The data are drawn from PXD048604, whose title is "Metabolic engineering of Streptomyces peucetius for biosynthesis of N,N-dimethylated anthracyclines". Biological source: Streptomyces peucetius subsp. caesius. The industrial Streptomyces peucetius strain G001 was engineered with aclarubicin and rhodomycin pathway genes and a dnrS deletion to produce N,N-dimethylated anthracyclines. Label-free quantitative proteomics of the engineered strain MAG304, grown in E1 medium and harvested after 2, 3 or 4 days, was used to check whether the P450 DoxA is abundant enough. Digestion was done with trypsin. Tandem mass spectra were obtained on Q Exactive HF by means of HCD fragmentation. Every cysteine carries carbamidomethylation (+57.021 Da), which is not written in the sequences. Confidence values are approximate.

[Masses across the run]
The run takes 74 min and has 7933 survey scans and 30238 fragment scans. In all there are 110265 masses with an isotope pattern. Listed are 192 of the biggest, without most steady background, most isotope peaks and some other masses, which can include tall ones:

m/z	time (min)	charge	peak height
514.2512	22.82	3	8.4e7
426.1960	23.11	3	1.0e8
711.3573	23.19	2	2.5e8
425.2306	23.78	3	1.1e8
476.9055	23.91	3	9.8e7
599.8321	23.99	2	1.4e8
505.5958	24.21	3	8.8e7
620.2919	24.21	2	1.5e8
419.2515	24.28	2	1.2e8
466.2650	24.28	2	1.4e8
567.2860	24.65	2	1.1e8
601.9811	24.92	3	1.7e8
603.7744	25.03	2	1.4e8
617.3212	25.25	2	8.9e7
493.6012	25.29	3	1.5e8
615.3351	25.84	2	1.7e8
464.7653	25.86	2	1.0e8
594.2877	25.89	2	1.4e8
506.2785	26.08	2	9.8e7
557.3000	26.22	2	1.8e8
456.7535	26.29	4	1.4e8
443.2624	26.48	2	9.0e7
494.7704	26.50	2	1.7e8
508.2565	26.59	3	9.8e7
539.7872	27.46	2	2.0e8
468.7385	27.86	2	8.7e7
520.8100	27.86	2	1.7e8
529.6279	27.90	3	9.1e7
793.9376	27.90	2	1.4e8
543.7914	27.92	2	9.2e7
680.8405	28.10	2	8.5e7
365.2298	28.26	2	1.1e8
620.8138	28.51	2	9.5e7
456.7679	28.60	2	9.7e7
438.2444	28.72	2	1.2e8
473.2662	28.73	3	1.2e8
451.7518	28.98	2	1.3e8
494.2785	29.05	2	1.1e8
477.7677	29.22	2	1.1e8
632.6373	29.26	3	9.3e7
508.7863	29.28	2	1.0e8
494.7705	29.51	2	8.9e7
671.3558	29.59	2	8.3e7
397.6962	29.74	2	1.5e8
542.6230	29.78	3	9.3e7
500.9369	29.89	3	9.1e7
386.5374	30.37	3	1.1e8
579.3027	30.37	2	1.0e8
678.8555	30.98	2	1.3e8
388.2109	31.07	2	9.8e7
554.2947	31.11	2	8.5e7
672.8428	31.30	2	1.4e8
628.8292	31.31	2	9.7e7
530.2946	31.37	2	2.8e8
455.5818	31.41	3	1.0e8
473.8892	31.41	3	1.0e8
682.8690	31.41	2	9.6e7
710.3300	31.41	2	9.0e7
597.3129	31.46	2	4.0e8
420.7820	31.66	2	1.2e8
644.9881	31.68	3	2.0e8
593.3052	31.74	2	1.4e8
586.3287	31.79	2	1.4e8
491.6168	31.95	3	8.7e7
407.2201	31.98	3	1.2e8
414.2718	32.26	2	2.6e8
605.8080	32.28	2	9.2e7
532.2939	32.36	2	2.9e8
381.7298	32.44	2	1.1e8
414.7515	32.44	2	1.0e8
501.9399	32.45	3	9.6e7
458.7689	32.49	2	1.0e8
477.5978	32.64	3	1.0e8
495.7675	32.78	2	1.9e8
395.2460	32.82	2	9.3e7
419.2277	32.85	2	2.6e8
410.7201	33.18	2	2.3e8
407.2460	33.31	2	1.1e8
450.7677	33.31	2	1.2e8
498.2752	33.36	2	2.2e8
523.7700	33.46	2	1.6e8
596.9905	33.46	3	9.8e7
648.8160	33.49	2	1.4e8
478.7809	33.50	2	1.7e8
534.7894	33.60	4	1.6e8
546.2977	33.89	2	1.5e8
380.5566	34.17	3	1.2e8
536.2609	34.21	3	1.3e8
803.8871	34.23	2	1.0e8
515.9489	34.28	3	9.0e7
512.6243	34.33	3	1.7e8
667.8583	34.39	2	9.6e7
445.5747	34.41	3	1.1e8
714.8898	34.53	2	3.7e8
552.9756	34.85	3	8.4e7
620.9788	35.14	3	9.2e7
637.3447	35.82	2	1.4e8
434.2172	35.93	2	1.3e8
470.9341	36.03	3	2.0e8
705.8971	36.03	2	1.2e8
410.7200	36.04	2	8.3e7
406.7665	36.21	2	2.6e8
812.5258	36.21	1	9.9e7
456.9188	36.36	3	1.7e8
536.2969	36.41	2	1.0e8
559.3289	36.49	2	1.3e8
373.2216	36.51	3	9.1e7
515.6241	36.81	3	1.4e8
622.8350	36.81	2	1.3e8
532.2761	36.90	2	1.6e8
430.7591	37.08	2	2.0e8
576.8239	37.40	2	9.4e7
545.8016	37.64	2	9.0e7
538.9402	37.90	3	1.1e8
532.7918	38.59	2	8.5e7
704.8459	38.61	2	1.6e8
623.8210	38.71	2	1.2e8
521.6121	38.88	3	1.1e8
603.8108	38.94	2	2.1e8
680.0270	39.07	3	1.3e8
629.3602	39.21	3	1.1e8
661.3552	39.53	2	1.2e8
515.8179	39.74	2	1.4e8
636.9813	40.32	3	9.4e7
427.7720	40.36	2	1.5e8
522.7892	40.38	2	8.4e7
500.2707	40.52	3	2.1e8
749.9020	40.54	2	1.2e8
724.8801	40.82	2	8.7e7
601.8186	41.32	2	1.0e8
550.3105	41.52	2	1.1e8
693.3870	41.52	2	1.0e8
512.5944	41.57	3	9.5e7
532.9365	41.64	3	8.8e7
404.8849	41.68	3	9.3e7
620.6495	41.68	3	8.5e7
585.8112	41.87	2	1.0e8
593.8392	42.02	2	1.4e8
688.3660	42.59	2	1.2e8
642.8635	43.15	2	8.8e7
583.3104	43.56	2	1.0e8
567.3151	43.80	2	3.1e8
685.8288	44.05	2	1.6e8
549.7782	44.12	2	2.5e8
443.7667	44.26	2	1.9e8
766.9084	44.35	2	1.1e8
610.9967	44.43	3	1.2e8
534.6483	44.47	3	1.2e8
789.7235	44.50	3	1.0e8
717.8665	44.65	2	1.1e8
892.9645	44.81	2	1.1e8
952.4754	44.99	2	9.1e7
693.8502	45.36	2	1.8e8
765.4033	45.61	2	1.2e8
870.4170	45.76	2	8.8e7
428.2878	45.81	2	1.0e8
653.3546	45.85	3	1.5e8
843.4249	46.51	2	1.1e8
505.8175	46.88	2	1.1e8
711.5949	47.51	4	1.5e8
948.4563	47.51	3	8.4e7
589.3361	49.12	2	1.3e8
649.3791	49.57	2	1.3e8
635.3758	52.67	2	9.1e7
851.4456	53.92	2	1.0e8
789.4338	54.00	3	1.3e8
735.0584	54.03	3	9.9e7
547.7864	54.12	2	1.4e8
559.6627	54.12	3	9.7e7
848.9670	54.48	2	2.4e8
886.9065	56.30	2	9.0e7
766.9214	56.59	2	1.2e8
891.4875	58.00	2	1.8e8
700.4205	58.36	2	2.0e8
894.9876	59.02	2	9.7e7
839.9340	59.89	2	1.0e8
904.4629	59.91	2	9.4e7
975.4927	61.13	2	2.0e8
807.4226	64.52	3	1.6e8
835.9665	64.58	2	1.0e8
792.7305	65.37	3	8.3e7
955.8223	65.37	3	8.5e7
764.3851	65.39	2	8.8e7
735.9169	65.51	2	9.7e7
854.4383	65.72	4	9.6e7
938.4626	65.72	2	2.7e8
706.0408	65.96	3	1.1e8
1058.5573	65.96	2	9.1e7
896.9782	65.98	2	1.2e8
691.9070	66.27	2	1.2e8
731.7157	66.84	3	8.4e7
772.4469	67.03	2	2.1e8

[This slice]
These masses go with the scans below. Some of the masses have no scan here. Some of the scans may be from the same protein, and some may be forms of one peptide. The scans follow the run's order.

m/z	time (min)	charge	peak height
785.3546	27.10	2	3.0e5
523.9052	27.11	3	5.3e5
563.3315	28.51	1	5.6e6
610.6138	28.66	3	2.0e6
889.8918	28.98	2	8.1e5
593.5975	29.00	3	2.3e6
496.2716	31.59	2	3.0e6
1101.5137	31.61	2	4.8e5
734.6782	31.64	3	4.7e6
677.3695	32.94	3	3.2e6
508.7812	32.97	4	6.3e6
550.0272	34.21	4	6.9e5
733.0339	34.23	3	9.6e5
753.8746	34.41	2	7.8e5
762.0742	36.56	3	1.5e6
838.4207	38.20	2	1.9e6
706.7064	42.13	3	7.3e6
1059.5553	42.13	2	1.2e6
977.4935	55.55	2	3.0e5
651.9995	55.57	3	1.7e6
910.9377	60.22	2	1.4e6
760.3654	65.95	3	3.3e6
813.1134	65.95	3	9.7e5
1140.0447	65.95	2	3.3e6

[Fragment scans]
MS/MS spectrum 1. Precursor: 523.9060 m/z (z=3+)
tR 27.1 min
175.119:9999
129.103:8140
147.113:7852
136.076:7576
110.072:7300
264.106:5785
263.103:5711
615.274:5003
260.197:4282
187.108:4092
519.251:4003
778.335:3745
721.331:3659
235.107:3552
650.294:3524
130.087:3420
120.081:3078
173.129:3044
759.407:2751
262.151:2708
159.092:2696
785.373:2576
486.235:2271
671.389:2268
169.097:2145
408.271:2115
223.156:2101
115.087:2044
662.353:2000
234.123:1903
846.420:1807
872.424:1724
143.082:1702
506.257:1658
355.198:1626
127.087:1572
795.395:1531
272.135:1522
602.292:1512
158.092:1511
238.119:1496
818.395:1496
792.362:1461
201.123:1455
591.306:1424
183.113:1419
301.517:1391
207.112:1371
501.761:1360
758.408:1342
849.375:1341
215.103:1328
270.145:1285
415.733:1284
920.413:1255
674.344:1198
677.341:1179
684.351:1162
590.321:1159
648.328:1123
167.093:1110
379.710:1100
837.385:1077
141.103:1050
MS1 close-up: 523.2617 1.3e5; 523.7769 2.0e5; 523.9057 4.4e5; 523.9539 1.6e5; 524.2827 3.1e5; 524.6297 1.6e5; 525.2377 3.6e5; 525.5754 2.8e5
Peptide: RDVDEYAAMSQER - 0.99
Source protein: Acetyl-CoA C-acetyltransferase (OGH68_32580, A0ABY6IFC6)
Peak identities: 175.12 (y1) | 519.25 (y4) | 650.29 (y5) | 721.33 (y6) | 792.36 (y7) | 272.14 (b2) | 486.24 (b4) | 615.27 (b5) | 778.34 (b6) | 849.38 (b7) | 920.41 (b8) | 158.09 (y1-NH3) | 235.11 (b4-NH3++) | 136.08 (imm(Y))

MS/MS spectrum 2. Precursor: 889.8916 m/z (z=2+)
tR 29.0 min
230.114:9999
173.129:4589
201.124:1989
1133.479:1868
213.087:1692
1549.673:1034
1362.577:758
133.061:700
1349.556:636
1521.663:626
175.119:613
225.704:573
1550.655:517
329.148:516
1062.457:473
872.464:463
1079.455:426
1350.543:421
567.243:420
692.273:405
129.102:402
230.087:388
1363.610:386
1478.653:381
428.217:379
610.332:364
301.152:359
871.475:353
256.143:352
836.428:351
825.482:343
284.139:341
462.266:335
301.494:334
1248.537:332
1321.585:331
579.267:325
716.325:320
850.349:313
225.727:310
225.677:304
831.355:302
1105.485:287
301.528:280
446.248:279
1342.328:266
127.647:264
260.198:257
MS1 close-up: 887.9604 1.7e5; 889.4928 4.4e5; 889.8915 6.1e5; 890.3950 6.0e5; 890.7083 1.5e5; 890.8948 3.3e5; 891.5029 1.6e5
Peptide: TVTDPWSAHHDSSGAPN - 0.90
Peak identities: 133.06 (y1) | 230.11 (y2) | 301.15 (y3) | 1079.46 (y11) | 1362.58 (y13) | 201.12 (b2) | 1478.65 (b14) | 1549.67 (b15) | 213.09 (y2-NH3) | 173.13 (a2) | 256.14 (int PW-CO) | 284.14 (int PW) | 579.27 (int PWSAH) | 716.33 (int PWSAHH)

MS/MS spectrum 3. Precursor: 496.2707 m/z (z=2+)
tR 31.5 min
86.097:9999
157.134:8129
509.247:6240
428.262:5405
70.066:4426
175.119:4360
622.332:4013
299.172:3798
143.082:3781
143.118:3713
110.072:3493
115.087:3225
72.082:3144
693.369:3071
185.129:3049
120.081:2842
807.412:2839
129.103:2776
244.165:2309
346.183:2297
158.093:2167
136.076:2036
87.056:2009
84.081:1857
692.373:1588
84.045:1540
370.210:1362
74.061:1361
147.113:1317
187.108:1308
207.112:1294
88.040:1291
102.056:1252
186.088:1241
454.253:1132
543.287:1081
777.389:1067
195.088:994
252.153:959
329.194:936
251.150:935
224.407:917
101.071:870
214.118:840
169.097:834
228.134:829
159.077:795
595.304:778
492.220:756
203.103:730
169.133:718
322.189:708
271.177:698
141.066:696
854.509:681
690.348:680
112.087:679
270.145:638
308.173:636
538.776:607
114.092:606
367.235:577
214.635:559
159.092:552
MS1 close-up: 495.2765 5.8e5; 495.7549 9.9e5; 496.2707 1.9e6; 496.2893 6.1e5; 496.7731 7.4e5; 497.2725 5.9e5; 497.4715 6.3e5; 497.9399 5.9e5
Peptide: ALNALYGNR - 0.99
Source protein: TIM barrel protein (OGH68_30020, A0ABY6IH90)
Peak identities: 175.12 (y1) | 346.18 (y3) | 509.25 (y4) | 622.33 (y5) | 693.37 (y6) | 807.41 (y7) | 185.13 (b2) | 299.17 (b3) | 370.21 (b4) | 158.09 (y1-NH3) | 492.22 (y4-NH3) | 157.13 (a2) | 271.18 (a3) | 186.09 (int NA) | 228.13 (int LN) | 86.10 (imm(L/I)) | 87.06 (imm(N)) | 112.09 (imm(R-NH3)) | 136.08 (imm(Y))

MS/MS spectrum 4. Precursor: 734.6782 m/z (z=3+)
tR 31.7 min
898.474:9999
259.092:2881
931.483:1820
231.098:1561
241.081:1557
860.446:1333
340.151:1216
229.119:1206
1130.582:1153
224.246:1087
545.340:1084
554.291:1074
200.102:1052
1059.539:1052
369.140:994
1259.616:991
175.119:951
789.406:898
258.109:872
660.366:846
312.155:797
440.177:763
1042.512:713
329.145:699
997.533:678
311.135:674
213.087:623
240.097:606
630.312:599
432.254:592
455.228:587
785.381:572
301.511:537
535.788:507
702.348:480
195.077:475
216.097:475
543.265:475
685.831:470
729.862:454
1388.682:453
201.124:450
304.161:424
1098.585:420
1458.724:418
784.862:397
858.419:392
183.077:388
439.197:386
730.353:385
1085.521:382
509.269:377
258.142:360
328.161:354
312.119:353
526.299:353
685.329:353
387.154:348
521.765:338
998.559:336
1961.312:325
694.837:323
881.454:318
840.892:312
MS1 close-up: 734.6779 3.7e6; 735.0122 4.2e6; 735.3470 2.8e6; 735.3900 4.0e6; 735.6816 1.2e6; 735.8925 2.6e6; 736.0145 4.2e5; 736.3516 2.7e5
Peptide: EEVEEQAQEAQAAEDLKER - 0.99
Peak identities: 175.12 (y1) | 304.16 (y2) | 432.25 (y3) | 545.34 (y4) | 660.37 (y5) | 789.41 (y6) | 860.45 (y7) | 931.48 (y8) | 1059.54 (y9) | 1130.58 (y10) | 1259.62 (y11) | 630.31 (y11++) | 1458.72 (y13) | 729.86 (y13++) | 858.42 (y15++) | 259.09 (b2) | 1042.51 (y9-NH3) | 521.77 (y9-NH3++) | 685.33 (y12-H2O++) | 685.83 (y12-NH3++) | 785.38 (y14-NH3++) | 241.08 (b2-H2O) | 340.15 (b3-H2O) | 231.10 (a2) | 200.10 (int QA) | 201.12 (int EV-CO) | 229.12 (int EV) | 240.10 (int EQ-H2O) | 258.11 (int EQ) | 258.14 (int KE) | 311.14 (int EQA-H2O) | 328.16 (int QAQ) | 329.15 (int EQA)

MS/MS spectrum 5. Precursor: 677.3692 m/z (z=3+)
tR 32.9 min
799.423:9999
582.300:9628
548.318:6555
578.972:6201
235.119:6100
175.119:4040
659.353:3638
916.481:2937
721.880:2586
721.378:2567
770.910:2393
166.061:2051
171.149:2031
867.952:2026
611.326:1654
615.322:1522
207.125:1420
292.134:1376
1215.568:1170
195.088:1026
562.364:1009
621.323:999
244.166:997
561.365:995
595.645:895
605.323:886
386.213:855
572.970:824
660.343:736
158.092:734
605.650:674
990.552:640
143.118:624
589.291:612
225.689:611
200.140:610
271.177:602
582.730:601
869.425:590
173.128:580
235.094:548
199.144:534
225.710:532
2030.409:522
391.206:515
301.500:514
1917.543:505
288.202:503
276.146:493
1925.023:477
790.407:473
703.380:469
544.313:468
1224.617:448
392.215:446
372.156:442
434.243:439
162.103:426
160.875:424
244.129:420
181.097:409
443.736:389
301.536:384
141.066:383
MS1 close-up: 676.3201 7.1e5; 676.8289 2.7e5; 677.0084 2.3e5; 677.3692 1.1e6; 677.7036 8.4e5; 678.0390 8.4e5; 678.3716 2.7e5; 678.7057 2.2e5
Peptide: VVPHGVSLGLGGADRPSQQR - 0.99
Peak identities: 175.12 (y1) | 615.32 (y5) | 386.21 (y6++) | 621.32 (y12++) | 721.38 (y14++) | 770.91 (y15++) | 799.42 (y16++) | 867.95 (y17++) | 578.97 (y17+++) | 916.48 (y18++) | 611.33 (y18+++) | 199.14 (b2) | 158.09 (y1-NH3) | 869.43 (y7-NH3) | 1224.62 (y12-NH3) | 790.41 (y16-H2O++) | 171.15 (a2) | 244.13 (int GVS) | 391.21 (int VPHG) | 721.88 (y14++ isotope)

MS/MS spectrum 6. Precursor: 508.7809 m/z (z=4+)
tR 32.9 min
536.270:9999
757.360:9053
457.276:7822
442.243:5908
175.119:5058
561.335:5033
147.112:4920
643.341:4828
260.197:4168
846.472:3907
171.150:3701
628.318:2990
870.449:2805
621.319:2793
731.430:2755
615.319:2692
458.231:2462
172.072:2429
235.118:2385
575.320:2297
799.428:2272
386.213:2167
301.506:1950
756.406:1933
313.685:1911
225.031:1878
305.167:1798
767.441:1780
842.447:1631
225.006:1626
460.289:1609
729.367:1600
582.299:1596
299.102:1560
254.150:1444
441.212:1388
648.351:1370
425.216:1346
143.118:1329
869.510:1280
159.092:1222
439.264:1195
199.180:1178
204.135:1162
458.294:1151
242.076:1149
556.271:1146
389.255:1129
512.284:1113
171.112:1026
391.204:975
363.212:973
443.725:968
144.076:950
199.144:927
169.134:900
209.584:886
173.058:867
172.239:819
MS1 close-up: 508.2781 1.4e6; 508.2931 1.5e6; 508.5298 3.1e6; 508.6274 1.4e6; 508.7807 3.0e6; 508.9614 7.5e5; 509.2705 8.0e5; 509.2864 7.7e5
Peptide: VVPHGVSLGLGGADRPSQQR at M+2 - 0.90
Peak identities: 175.12 (y1) | 615.32 (y5) | 386.21 (y6++) | 443.73 (y7++) | 536.27 (y10++) | 621.32 (y12++) | 799.43 (y16++) | 199.14 (b2) | 846.47 (b9) | 171.15 (a2)

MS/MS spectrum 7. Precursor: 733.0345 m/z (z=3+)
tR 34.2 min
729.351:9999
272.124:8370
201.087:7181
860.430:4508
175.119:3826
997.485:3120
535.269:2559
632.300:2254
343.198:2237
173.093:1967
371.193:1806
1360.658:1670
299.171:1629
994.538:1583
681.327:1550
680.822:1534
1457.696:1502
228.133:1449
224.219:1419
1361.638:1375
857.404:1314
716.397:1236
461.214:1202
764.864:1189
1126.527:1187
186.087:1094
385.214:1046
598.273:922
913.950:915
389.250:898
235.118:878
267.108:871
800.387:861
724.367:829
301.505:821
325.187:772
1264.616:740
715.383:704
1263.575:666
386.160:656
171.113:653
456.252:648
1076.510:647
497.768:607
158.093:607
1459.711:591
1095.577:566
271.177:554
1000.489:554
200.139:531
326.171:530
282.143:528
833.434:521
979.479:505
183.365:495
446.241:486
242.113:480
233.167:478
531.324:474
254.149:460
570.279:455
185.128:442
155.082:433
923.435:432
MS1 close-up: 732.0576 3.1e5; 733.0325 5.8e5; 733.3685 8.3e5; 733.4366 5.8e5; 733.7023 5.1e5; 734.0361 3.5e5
Peptide: AEAVLNAAPPHEHPLDTVCR - 0.99
Source protein: TetR family transcriptional regulator (OGH68_31150, A0ABY6IEP3)
Peak identities: 175.12 (y1) | 535.27 (y4) | 860.43 (y7) | 997.49 (y8) | 1126.53 (y9) | 1263.58 (y10) | 632.30 (y10++) | 1360.66 (y11) | 680.82 (y11++) | 1457.70 (y12) | 729.35 (y12++) | 764.86 (y13++) | 800.39 (y14++) | 857.40 (y15++) | 913.95 (y16++) | 201.09 (b2) | 272.12 (b3) | 371.19 (b4) | 158.09 (y1-NH3) | 979.48 (y8-H2O) | 173.09 (a2) | 343.20 (a4) | 171.11 (int AV) | 186.09 (int NA) | 200.14 (int LN-CO) | 228.13 (int LN) | 235.12 (int PH) | 267.11 (int HE) | 299.17 (int LNA) | 326.17 (int PLD) | 461.21 (int PPHE) | 598.27 (int PPHEH) | 681.33 (y11++ isotope)

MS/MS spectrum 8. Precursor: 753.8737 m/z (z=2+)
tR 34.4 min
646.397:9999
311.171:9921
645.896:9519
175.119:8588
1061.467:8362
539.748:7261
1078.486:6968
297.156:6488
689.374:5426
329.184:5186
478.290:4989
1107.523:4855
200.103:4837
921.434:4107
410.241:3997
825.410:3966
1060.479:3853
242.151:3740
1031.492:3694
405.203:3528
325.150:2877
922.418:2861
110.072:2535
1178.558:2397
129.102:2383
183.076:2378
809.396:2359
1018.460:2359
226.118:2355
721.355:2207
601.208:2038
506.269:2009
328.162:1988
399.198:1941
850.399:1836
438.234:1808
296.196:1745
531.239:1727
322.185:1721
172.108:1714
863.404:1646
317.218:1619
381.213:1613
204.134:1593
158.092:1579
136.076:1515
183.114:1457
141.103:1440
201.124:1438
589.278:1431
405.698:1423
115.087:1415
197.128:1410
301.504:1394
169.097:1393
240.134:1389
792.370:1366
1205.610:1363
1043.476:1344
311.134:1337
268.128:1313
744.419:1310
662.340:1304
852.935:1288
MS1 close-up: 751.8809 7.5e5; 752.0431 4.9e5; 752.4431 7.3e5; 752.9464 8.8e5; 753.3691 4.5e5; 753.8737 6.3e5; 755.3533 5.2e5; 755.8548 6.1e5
Peptide: GALSVPGDESDRFR at M+1 - 0.99
Source protein: TIM barrel protein (OGH68_30020, A0ABY6IH90)
Peak identities: 175.12 (y1) | 322.19 (y2) | 478.29 (y3) | 809.40 (y6) | 1078.49 (y9) | 539.75 (y9++) | 589.28 (y10++) | 242.15 (b3) | 329.18 (b4) | 158.09 (y1-NH3) | 662.34 (y5-H2O) | 792.37 (y6-NH3) | 1060.48 (y9-H2O) | 1061.47 (y9-NH3) | 531.24 (y9-NH3++) | 311.17 (b4-H2O) | 410.24 (b5-H2O) | 601.21 (int PGDESD)

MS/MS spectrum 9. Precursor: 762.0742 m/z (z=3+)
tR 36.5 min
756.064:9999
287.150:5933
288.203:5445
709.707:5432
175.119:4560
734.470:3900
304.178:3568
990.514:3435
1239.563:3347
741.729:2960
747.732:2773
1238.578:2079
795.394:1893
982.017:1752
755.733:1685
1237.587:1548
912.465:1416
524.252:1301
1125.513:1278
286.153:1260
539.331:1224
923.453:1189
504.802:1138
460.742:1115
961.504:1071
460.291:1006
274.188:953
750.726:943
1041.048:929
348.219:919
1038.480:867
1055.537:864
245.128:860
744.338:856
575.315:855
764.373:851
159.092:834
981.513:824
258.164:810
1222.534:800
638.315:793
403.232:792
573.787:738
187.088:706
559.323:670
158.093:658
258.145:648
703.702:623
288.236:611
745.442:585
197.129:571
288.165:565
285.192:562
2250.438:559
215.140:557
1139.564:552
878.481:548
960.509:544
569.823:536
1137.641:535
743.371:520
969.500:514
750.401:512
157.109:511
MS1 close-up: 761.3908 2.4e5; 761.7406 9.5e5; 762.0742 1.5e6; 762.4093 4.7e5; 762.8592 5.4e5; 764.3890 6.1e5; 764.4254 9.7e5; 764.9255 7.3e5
Peptide: FRPSFERPEELAERPAPVR at M+1 - 0.99
Peak identities: 175.12 (y1) | 274.19 (y2) | 539.33 (y5) | 348.22 (y6++) | 504.80 (y9++) | 1137.64 (y10) | 990.51 (y17++) | 304.18 (b2) | 764.37 (b6) | 460.74 (b7++) | 573.79 (b9++) | 638.32 (b10++) | 157.11 (y1-H2O) | 158.09 (y1-NH3) | 878.48 (y8-NH3) | 981.51 (y17-H2O++) | 982.02 (y17-NH3++) | 287.15 (b2-NH3) | 912.47 (b15-H2O++) | 755.73 (precursor-H2O+++) | 756.06 (precursor-NH3+++) | 197.13 (int PV) | 286.15 (int ER)

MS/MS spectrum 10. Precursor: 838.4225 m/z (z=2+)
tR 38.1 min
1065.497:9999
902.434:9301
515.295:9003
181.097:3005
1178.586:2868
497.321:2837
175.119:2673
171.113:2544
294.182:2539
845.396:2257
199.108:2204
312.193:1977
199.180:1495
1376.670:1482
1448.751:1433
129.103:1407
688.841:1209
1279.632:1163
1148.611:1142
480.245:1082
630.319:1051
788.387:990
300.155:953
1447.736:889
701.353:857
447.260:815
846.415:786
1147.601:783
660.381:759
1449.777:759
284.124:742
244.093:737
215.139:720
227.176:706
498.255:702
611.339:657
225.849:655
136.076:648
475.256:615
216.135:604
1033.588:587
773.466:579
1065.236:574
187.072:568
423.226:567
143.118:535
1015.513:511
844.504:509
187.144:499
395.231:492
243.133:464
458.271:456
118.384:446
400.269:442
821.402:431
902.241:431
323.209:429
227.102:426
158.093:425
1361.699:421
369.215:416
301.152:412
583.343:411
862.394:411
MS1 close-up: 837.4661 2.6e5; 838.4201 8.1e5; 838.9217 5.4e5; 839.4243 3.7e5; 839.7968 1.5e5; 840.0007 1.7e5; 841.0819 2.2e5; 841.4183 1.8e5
Peptide: IGEPTLYGGSADGPSVR - 0.99
Peak identities: 175.12 (y1) | 458.27 (y4) | 515.30 (y5) | 630.32 (y6) | 701.35 (y7) | 788.39 (y8) | 845.40 (y9) | 902.43 (y10) | 1065.50 (y11) | 1178.59 (y12) | 1279.63 (y13) | 1376.67 (y14) | 688.84 (y14++) | 171.11 (b2) | 300.16 (b3) | 498.26 (b5) | 611.34 (b6) | 158.09 (y1-NH3) | 480.25 (b5-H2O) | 143.12 (a2) | 583.34 (a6) | 181.10 (int PT-H2O) | 187.07 (int GE) | 187.14 (int TL-CO) | 199.11 (int PT) | 215.14 (int TL) | 227.10 (int EP) | 244.09 (int ADG) | 284.12 (int GEP) | 294.18 (int PTL-H2O) | 312.19 (int PTL) | 475.26 (int PTLY) | 136.08 (imm(Y))
Likely also present: ILSGGVDSTALYPPKR [z=2] - 227.18 (b2) | 400.27 (y3) | 497.32 (y4) | 660.38 (y5) | 773.47 (y6) | 844.50 (y7)

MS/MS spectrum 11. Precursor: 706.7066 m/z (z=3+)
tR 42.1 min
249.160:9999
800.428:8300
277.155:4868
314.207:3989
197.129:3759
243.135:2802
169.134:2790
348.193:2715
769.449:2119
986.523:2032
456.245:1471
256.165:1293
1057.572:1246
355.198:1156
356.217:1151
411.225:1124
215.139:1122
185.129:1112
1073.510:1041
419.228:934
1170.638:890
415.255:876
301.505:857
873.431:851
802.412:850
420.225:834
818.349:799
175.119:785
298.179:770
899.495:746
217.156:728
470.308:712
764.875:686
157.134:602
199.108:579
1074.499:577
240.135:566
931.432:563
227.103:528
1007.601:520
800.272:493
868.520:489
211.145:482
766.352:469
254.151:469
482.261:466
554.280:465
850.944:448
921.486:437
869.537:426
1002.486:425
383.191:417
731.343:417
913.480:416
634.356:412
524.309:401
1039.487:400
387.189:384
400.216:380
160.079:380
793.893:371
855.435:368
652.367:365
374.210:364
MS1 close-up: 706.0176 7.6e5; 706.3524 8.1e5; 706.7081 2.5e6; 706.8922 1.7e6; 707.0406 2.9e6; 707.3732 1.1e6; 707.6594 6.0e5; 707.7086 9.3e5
Peptide: YLAALSDSEKAAEPEKTPVV - 0.90
Peak identities: 217.16 (y2) | 314.21 (y3) | 415.26 (y4) | 769.45 (y7) | 793.89 (y15++) | 921.49 (y18++) | 277.16 (b2) | 348.19 (b3) | 419.23 (b4) | 249.16 (a2) | 256.17 (int LAA) | 298.18 (int TPV) | 355.20 (int PEK) | 387.19 (int ALSD) | 400.22 (int EKAA) | 456.25 (int PEKT) | 652.37 (int PEKTPV)
Likely also present: IELASVPATEVAGR [z=2] - 175.12 (y1) | 243.14 (b2) | 356.22 (b3) | 800.43 (y8) | 899.50 (y9) | 986.52 (y10) | 1057.57 (y11)

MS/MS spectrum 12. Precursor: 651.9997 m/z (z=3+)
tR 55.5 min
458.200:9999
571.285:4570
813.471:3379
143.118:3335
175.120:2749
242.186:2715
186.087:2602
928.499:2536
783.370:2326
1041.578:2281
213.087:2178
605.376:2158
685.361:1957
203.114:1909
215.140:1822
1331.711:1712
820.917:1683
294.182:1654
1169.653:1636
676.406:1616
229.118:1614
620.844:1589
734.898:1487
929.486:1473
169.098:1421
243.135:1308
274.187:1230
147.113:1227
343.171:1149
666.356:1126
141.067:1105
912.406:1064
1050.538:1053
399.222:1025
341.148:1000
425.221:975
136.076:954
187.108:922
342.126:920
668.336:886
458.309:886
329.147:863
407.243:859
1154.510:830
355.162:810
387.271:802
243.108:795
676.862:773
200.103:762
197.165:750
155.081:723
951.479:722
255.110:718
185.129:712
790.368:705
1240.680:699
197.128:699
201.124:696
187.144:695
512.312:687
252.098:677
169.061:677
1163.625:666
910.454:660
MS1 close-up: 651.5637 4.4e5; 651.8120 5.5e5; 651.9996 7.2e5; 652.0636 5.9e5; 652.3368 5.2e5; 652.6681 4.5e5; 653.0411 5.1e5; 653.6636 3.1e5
Peptide: AGGQGDVEAQLDHAFAIVR - 0.99
Source protein: TetR family transcriptional regulator (OGH68_31150, A0ABY6IEP3)
Peak identities: 175.12 (y1) | 274.19 (y2) | 387.27 (y3) | 458.31 (y4) | 605.38 (y5) | 676.41 (y6) | 813.47 (y7) | 407.24 (y7++) | 928.50 (y8) | 1041.58 (y9) | 1169.65 (y10) | 1240.68 (y11) | 620.84 (y11++) | 685.36 (y12++) | 734.90 (y13++) | 820.92 (y15++) | 186.09 (b3) | 676.86 (y12-NH3++) | 243.11 (int GGQ) | 329.15 (int EAQ)

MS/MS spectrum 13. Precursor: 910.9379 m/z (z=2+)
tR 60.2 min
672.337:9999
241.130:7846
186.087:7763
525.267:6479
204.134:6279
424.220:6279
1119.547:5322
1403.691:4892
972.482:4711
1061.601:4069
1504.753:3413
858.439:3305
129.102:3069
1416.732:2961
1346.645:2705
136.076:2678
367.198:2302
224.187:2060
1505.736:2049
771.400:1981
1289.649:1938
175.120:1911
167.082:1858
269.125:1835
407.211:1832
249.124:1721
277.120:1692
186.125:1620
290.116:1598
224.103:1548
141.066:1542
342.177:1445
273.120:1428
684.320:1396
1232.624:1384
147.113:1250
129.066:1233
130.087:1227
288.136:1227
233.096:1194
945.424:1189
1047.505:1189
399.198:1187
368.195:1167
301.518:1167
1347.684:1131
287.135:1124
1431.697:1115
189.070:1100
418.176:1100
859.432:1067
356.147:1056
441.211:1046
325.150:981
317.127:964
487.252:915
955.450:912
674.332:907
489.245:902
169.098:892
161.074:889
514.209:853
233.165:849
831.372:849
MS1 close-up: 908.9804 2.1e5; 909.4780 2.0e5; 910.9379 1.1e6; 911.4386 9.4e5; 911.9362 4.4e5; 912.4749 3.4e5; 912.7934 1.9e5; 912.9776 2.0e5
Peptide: GAGMTGGGLFNSVFTGYGK - 0.99
Peak identities: 147.11 (y1) | 204.13 (y2) | 367.20 (y3) | 424.22 (y4) | 525.27 (y5) | 672.34 (y6) | 771.40 (y7) | 858.44 (y8) | 972.48 (y9) | 1119.55 (y10) | 1232.62 (y11) | 1289.65 (y12) | 1403.69 (y14) | 1504.75 (y15) | 129.07 (b2) | 186.09 (b3) | 317.13 (b4) | 418.18 (b5) | 129.10 (y1-H2O) | 130.09 (y1-NH3) | 186.13 (y2-H2O) | 955.45 (y9-NH3) | 514.21 (b7-H2O) | 684.32 (b9-H2O) | 945.42 (b11-H2O) | 161.07 (int GM-CO) | 189.07 (int GM) | 233.10 (int MT) | 249.12 (int FT) | 273.12 (int TGGG) | 290.12 (int GMT) | 136.08 (imm(Y))

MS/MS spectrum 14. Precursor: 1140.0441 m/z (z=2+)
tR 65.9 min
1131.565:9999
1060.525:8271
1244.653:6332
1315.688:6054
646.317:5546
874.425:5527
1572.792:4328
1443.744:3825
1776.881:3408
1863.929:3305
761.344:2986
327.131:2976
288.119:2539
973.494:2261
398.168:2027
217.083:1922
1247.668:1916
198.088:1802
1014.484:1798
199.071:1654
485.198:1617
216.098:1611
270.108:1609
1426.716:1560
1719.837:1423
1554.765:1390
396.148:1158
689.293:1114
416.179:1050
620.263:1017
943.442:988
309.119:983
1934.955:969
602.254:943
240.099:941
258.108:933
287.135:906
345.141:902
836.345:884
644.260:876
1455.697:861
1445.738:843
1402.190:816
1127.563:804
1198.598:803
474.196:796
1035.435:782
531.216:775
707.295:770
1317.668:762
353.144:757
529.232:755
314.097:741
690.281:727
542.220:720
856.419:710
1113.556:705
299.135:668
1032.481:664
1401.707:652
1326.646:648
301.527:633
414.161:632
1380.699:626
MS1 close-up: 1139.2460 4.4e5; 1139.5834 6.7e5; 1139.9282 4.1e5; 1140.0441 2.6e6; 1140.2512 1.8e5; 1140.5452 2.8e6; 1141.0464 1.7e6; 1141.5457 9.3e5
Peptide: GASEASGFEQALASVLDRQEDV - 0.99
Source protein: 2-C-methyl-D-erythritol 4-phosphate cytidylyltransferase (ispD, A0ABY6I547)
Peak identities: 646.32 (y5) | 761.34 (y6) | 874.43 (y7) | 973.49 (y8) | 1060.53 (y9) | 1131.57 (y10) | 1244.65 (y11) | 1315.69 (y12) | 1443.74 (y13) | 1572.79 (y14) | 1719.84 (y15) | 1776.88 (y16) | 1863.93 (y17) | 1934.96 (y18) | 216.10 (b3) | 345.14 (b4) | 416.18 (b5) | 707.30 (b8) | 836.35 (b9) | 1035.44 (b11) | 856.42 (y7-H2O) | 1113.56 (y10-H2O) | 1426.72 (y13-NH3) | 1554.77 (y14-H2O) | 198.09 (b3-H2O) | 327.13 (b4-H2O) | 398.17 (b5-H2O) | 485.20 (b6-H2O) | 542.22 (b7-H2O) | 689.29 (b8-H2O) | 199.07 (int SE-H2O) | 217.08 (int SE) | 240.10 (int EQ-H2O) | 258.11 (int EQ) | 270.11 (int ASE-H2O) | 288.12 (int ASE)

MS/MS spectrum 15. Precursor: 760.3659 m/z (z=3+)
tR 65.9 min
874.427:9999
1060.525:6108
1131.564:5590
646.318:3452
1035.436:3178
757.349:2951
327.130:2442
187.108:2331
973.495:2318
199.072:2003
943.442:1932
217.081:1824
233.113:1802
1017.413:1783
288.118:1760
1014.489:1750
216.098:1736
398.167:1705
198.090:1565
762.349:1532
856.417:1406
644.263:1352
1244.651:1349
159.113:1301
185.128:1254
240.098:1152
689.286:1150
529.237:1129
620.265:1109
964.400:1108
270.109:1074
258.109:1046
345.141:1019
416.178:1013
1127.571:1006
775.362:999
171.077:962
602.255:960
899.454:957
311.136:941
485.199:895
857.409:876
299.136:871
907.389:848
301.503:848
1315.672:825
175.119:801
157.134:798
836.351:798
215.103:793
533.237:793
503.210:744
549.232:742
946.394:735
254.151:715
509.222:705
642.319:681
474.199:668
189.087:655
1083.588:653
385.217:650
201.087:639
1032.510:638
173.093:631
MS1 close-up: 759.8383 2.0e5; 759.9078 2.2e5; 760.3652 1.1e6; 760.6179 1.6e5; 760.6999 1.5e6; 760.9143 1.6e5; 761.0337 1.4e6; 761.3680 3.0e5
Same neutral mass as scan 14, at another charge and at about the same time. Shared peaks include that scan's b5, b11, y5, y7, y8, y9, y10 and y11.
Peptide: GASEASGFEQALASVLDRQEDV - 0.99
Source protein: 2-C-methyl-D-erythritol 4-phosphate cytidylyltransferase (ispD, A0ABY6I547)
Peak identities: 233.11 (y2) | 646.32 (y5) | 874.43 (y7) | 973.50 (y8) | 1060.53 (y9) | 1131.56 (y10) | 1244.65 (y11) | 216.10 (b3) | 345.14 (b4) | 416.18 (b5) | 503.21 (b6) | 964.40 (b10) | 1035.44 (b11) | 215.10 (y2-H2O) | 856.42 (y7-H2O) | 857.41 (y7-NH3) | 198.09 (b3-H2O) | 327.13 (b4-H2O) | 398.17 (b5-H2O) | 485.20 (b6-H2O) | 689.29 (b8-H2O) | 946.39 (b10-H2O) | 157.13 (int AL-CO) | 159.11 (int SV-CO) | 173.09 (int EA-CO) | 185.13 (int AL) | 187.11 (int SV) | 189.09 (int SE-CO) | 199.07 (int SE-H2O) | 201.09 (int EA) | 217.08 (int SE) | 240.10 (int EQ-H2O) | 258.11 (int EQ) | 270.11 (int ASE-H2O) | 288.12 (int ASE) | 385.22 (int LDR) | 529.24 (int DRQE)

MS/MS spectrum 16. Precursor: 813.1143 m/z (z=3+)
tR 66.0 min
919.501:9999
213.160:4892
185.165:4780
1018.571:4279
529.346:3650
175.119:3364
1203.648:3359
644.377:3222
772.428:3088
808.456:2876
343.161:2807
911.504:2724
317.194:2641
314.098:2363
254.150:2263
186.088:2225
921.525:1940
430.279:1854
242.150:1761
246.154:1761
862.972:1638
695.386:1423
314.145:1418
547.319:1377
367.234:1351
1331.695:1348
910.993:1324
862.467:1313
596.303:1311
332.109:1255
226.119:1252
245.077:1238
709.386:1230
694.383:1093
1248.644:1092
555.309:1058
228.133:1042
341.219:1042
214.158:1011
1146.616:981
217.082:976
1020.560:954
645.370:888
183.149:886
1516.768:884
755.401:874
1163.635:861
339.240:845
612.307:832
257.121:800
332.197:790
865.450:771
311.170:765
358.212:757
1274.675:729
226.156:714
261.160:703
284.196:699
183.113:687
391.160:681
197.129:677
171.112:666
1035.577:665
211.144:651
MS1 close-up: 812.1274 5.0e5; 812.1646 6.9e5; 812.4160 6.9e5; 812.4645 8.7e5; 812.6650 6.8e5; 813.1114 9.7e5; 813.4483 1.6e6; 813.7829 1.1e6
Peptide: LVLGGDPGVLGGAGAGQVFQDVLAAR - 0.99
Peak identities: 175.12 (y1) | 246.15 (y2) | 317.19 (y3) | 430.28 (y4) | 529.35 (y5) | 644.38 (y6) | 772.43 (y7) | 919.50 (y8) | 1018.57 (y9) | 1146.62 (y10) | 1203.65 (y11) | 1274.68 (y12) | 1331.70 (y13) | 1516.77 (y16) | 213.16 (b2) | 555.31 (b6) | 709.39 (b8) | 808.46 (b9) | 921.53 (b10) | 1035.58 (b12) | 1163.64 (b14) | 755.40 (y7-NH3) | 185.17 (a2) | 171.11 (int LG) | 186.09 (int GQ) | 228.13 (int QV) | 254.15 (int PGV) | 257.12 (int AGQ) | 284.20 (int VLA) | 314.15 (int GAGQ) | 343.16 (int QDV) | 367.23 (int PGVL) | 391.16 (int FQD)

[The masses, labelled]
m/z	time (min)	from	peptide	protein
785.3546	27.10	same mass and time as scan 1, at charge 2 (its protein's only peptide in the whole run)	RDVDEYAAMSQER	Acetyl-CoA C-acetyltransferase (A0ABY6IFC6) (rests on one peptide)
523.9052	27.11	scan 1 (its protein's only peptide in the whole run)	RDVDEYAAMSQER	Acetyl-CoA C-acetyltransferase (A0ABY6IFC6) (rests on one peptide)
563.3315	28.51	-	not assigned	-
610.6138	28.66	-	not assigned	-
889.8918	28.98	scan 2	TVTDPWSAHHDSSGAPN	-
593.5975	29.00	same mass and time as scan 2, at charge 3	TVTDPWSAHHDSSGAPN	-
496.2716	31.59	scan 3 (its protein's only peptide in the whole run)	ALNALYGNR	TIM barrel protein (A0ABY6IH90) (rests on one peptide)
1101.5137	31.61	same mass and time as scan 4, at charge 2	EEVEEQAQEAQAAEDLKER	-
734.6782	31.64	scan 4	EEVEEQAQEAQAAEDLKER	-
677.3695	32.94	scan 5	VVPHGVSLGLGGADRPSQQR	-
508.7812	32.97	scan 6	VVPHGVSLGLGGADRPSQQR at M+2	-
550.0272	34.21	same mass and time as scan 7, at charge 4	AEAVLNAAPPHEHPLDTVCR	TetR family transcriptional regulator (A0ABY6IEP3)
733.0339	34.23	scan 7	AEAVLNAAPPHEHPLDTVCR	TetR family transcriptional regulator (A0ABY6IEP3)
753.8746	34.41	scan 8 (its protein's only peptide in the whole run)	GALSVPGDESDRFR at M+1	TIM barrel protein (A0ABY6IH90) (rests on one peptide)
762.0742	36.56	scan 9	FRPSFERPEELAERPAPVR at M+1	-
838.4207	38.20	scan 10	IGEPTLYGGSADGPSVR	-
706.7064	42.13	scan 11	YLAALSDSEKAAEPEKTPVV	-
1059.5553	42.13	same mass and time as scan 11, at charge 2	YLAALSDSEKAAEPEKTPVV	-
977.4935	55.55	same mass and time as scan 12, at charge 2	AGGQGDVEAQLDHAFAIVR	TetR family transcriptional regulator (A0ABY6IEP3)
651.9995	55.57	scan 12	AGGQGDVEAQLDHAFAIVR	TetR family transcriptional regulator (A0ABY6IEP3)
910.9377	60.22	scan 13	GAGMTGGGLFNSVFTGYGK	-
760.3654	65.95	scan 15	GASEASGFEQALASVLDRQEDV	ispD
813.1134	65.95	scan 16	LVLGGDPGVLGGAGAGQVFQDVLAAR	-
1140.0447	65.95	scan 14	GASEASGFEQALASVLDRQEDV	ispD

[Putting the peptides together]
- Scans 3 and 8: 2 peptides of TIM barrel protein (OGH68_30020, A0ABY6IH90). These scans cover residues 83-96 and 113-121 of its 279 residues.
- Scans 7 and 12: 2 peptides of TetR family transcriptional regulator (OGH68_31150, A0ABY6IEP3). These scans cover residues 94-113 and 201-219 of its 279 residues.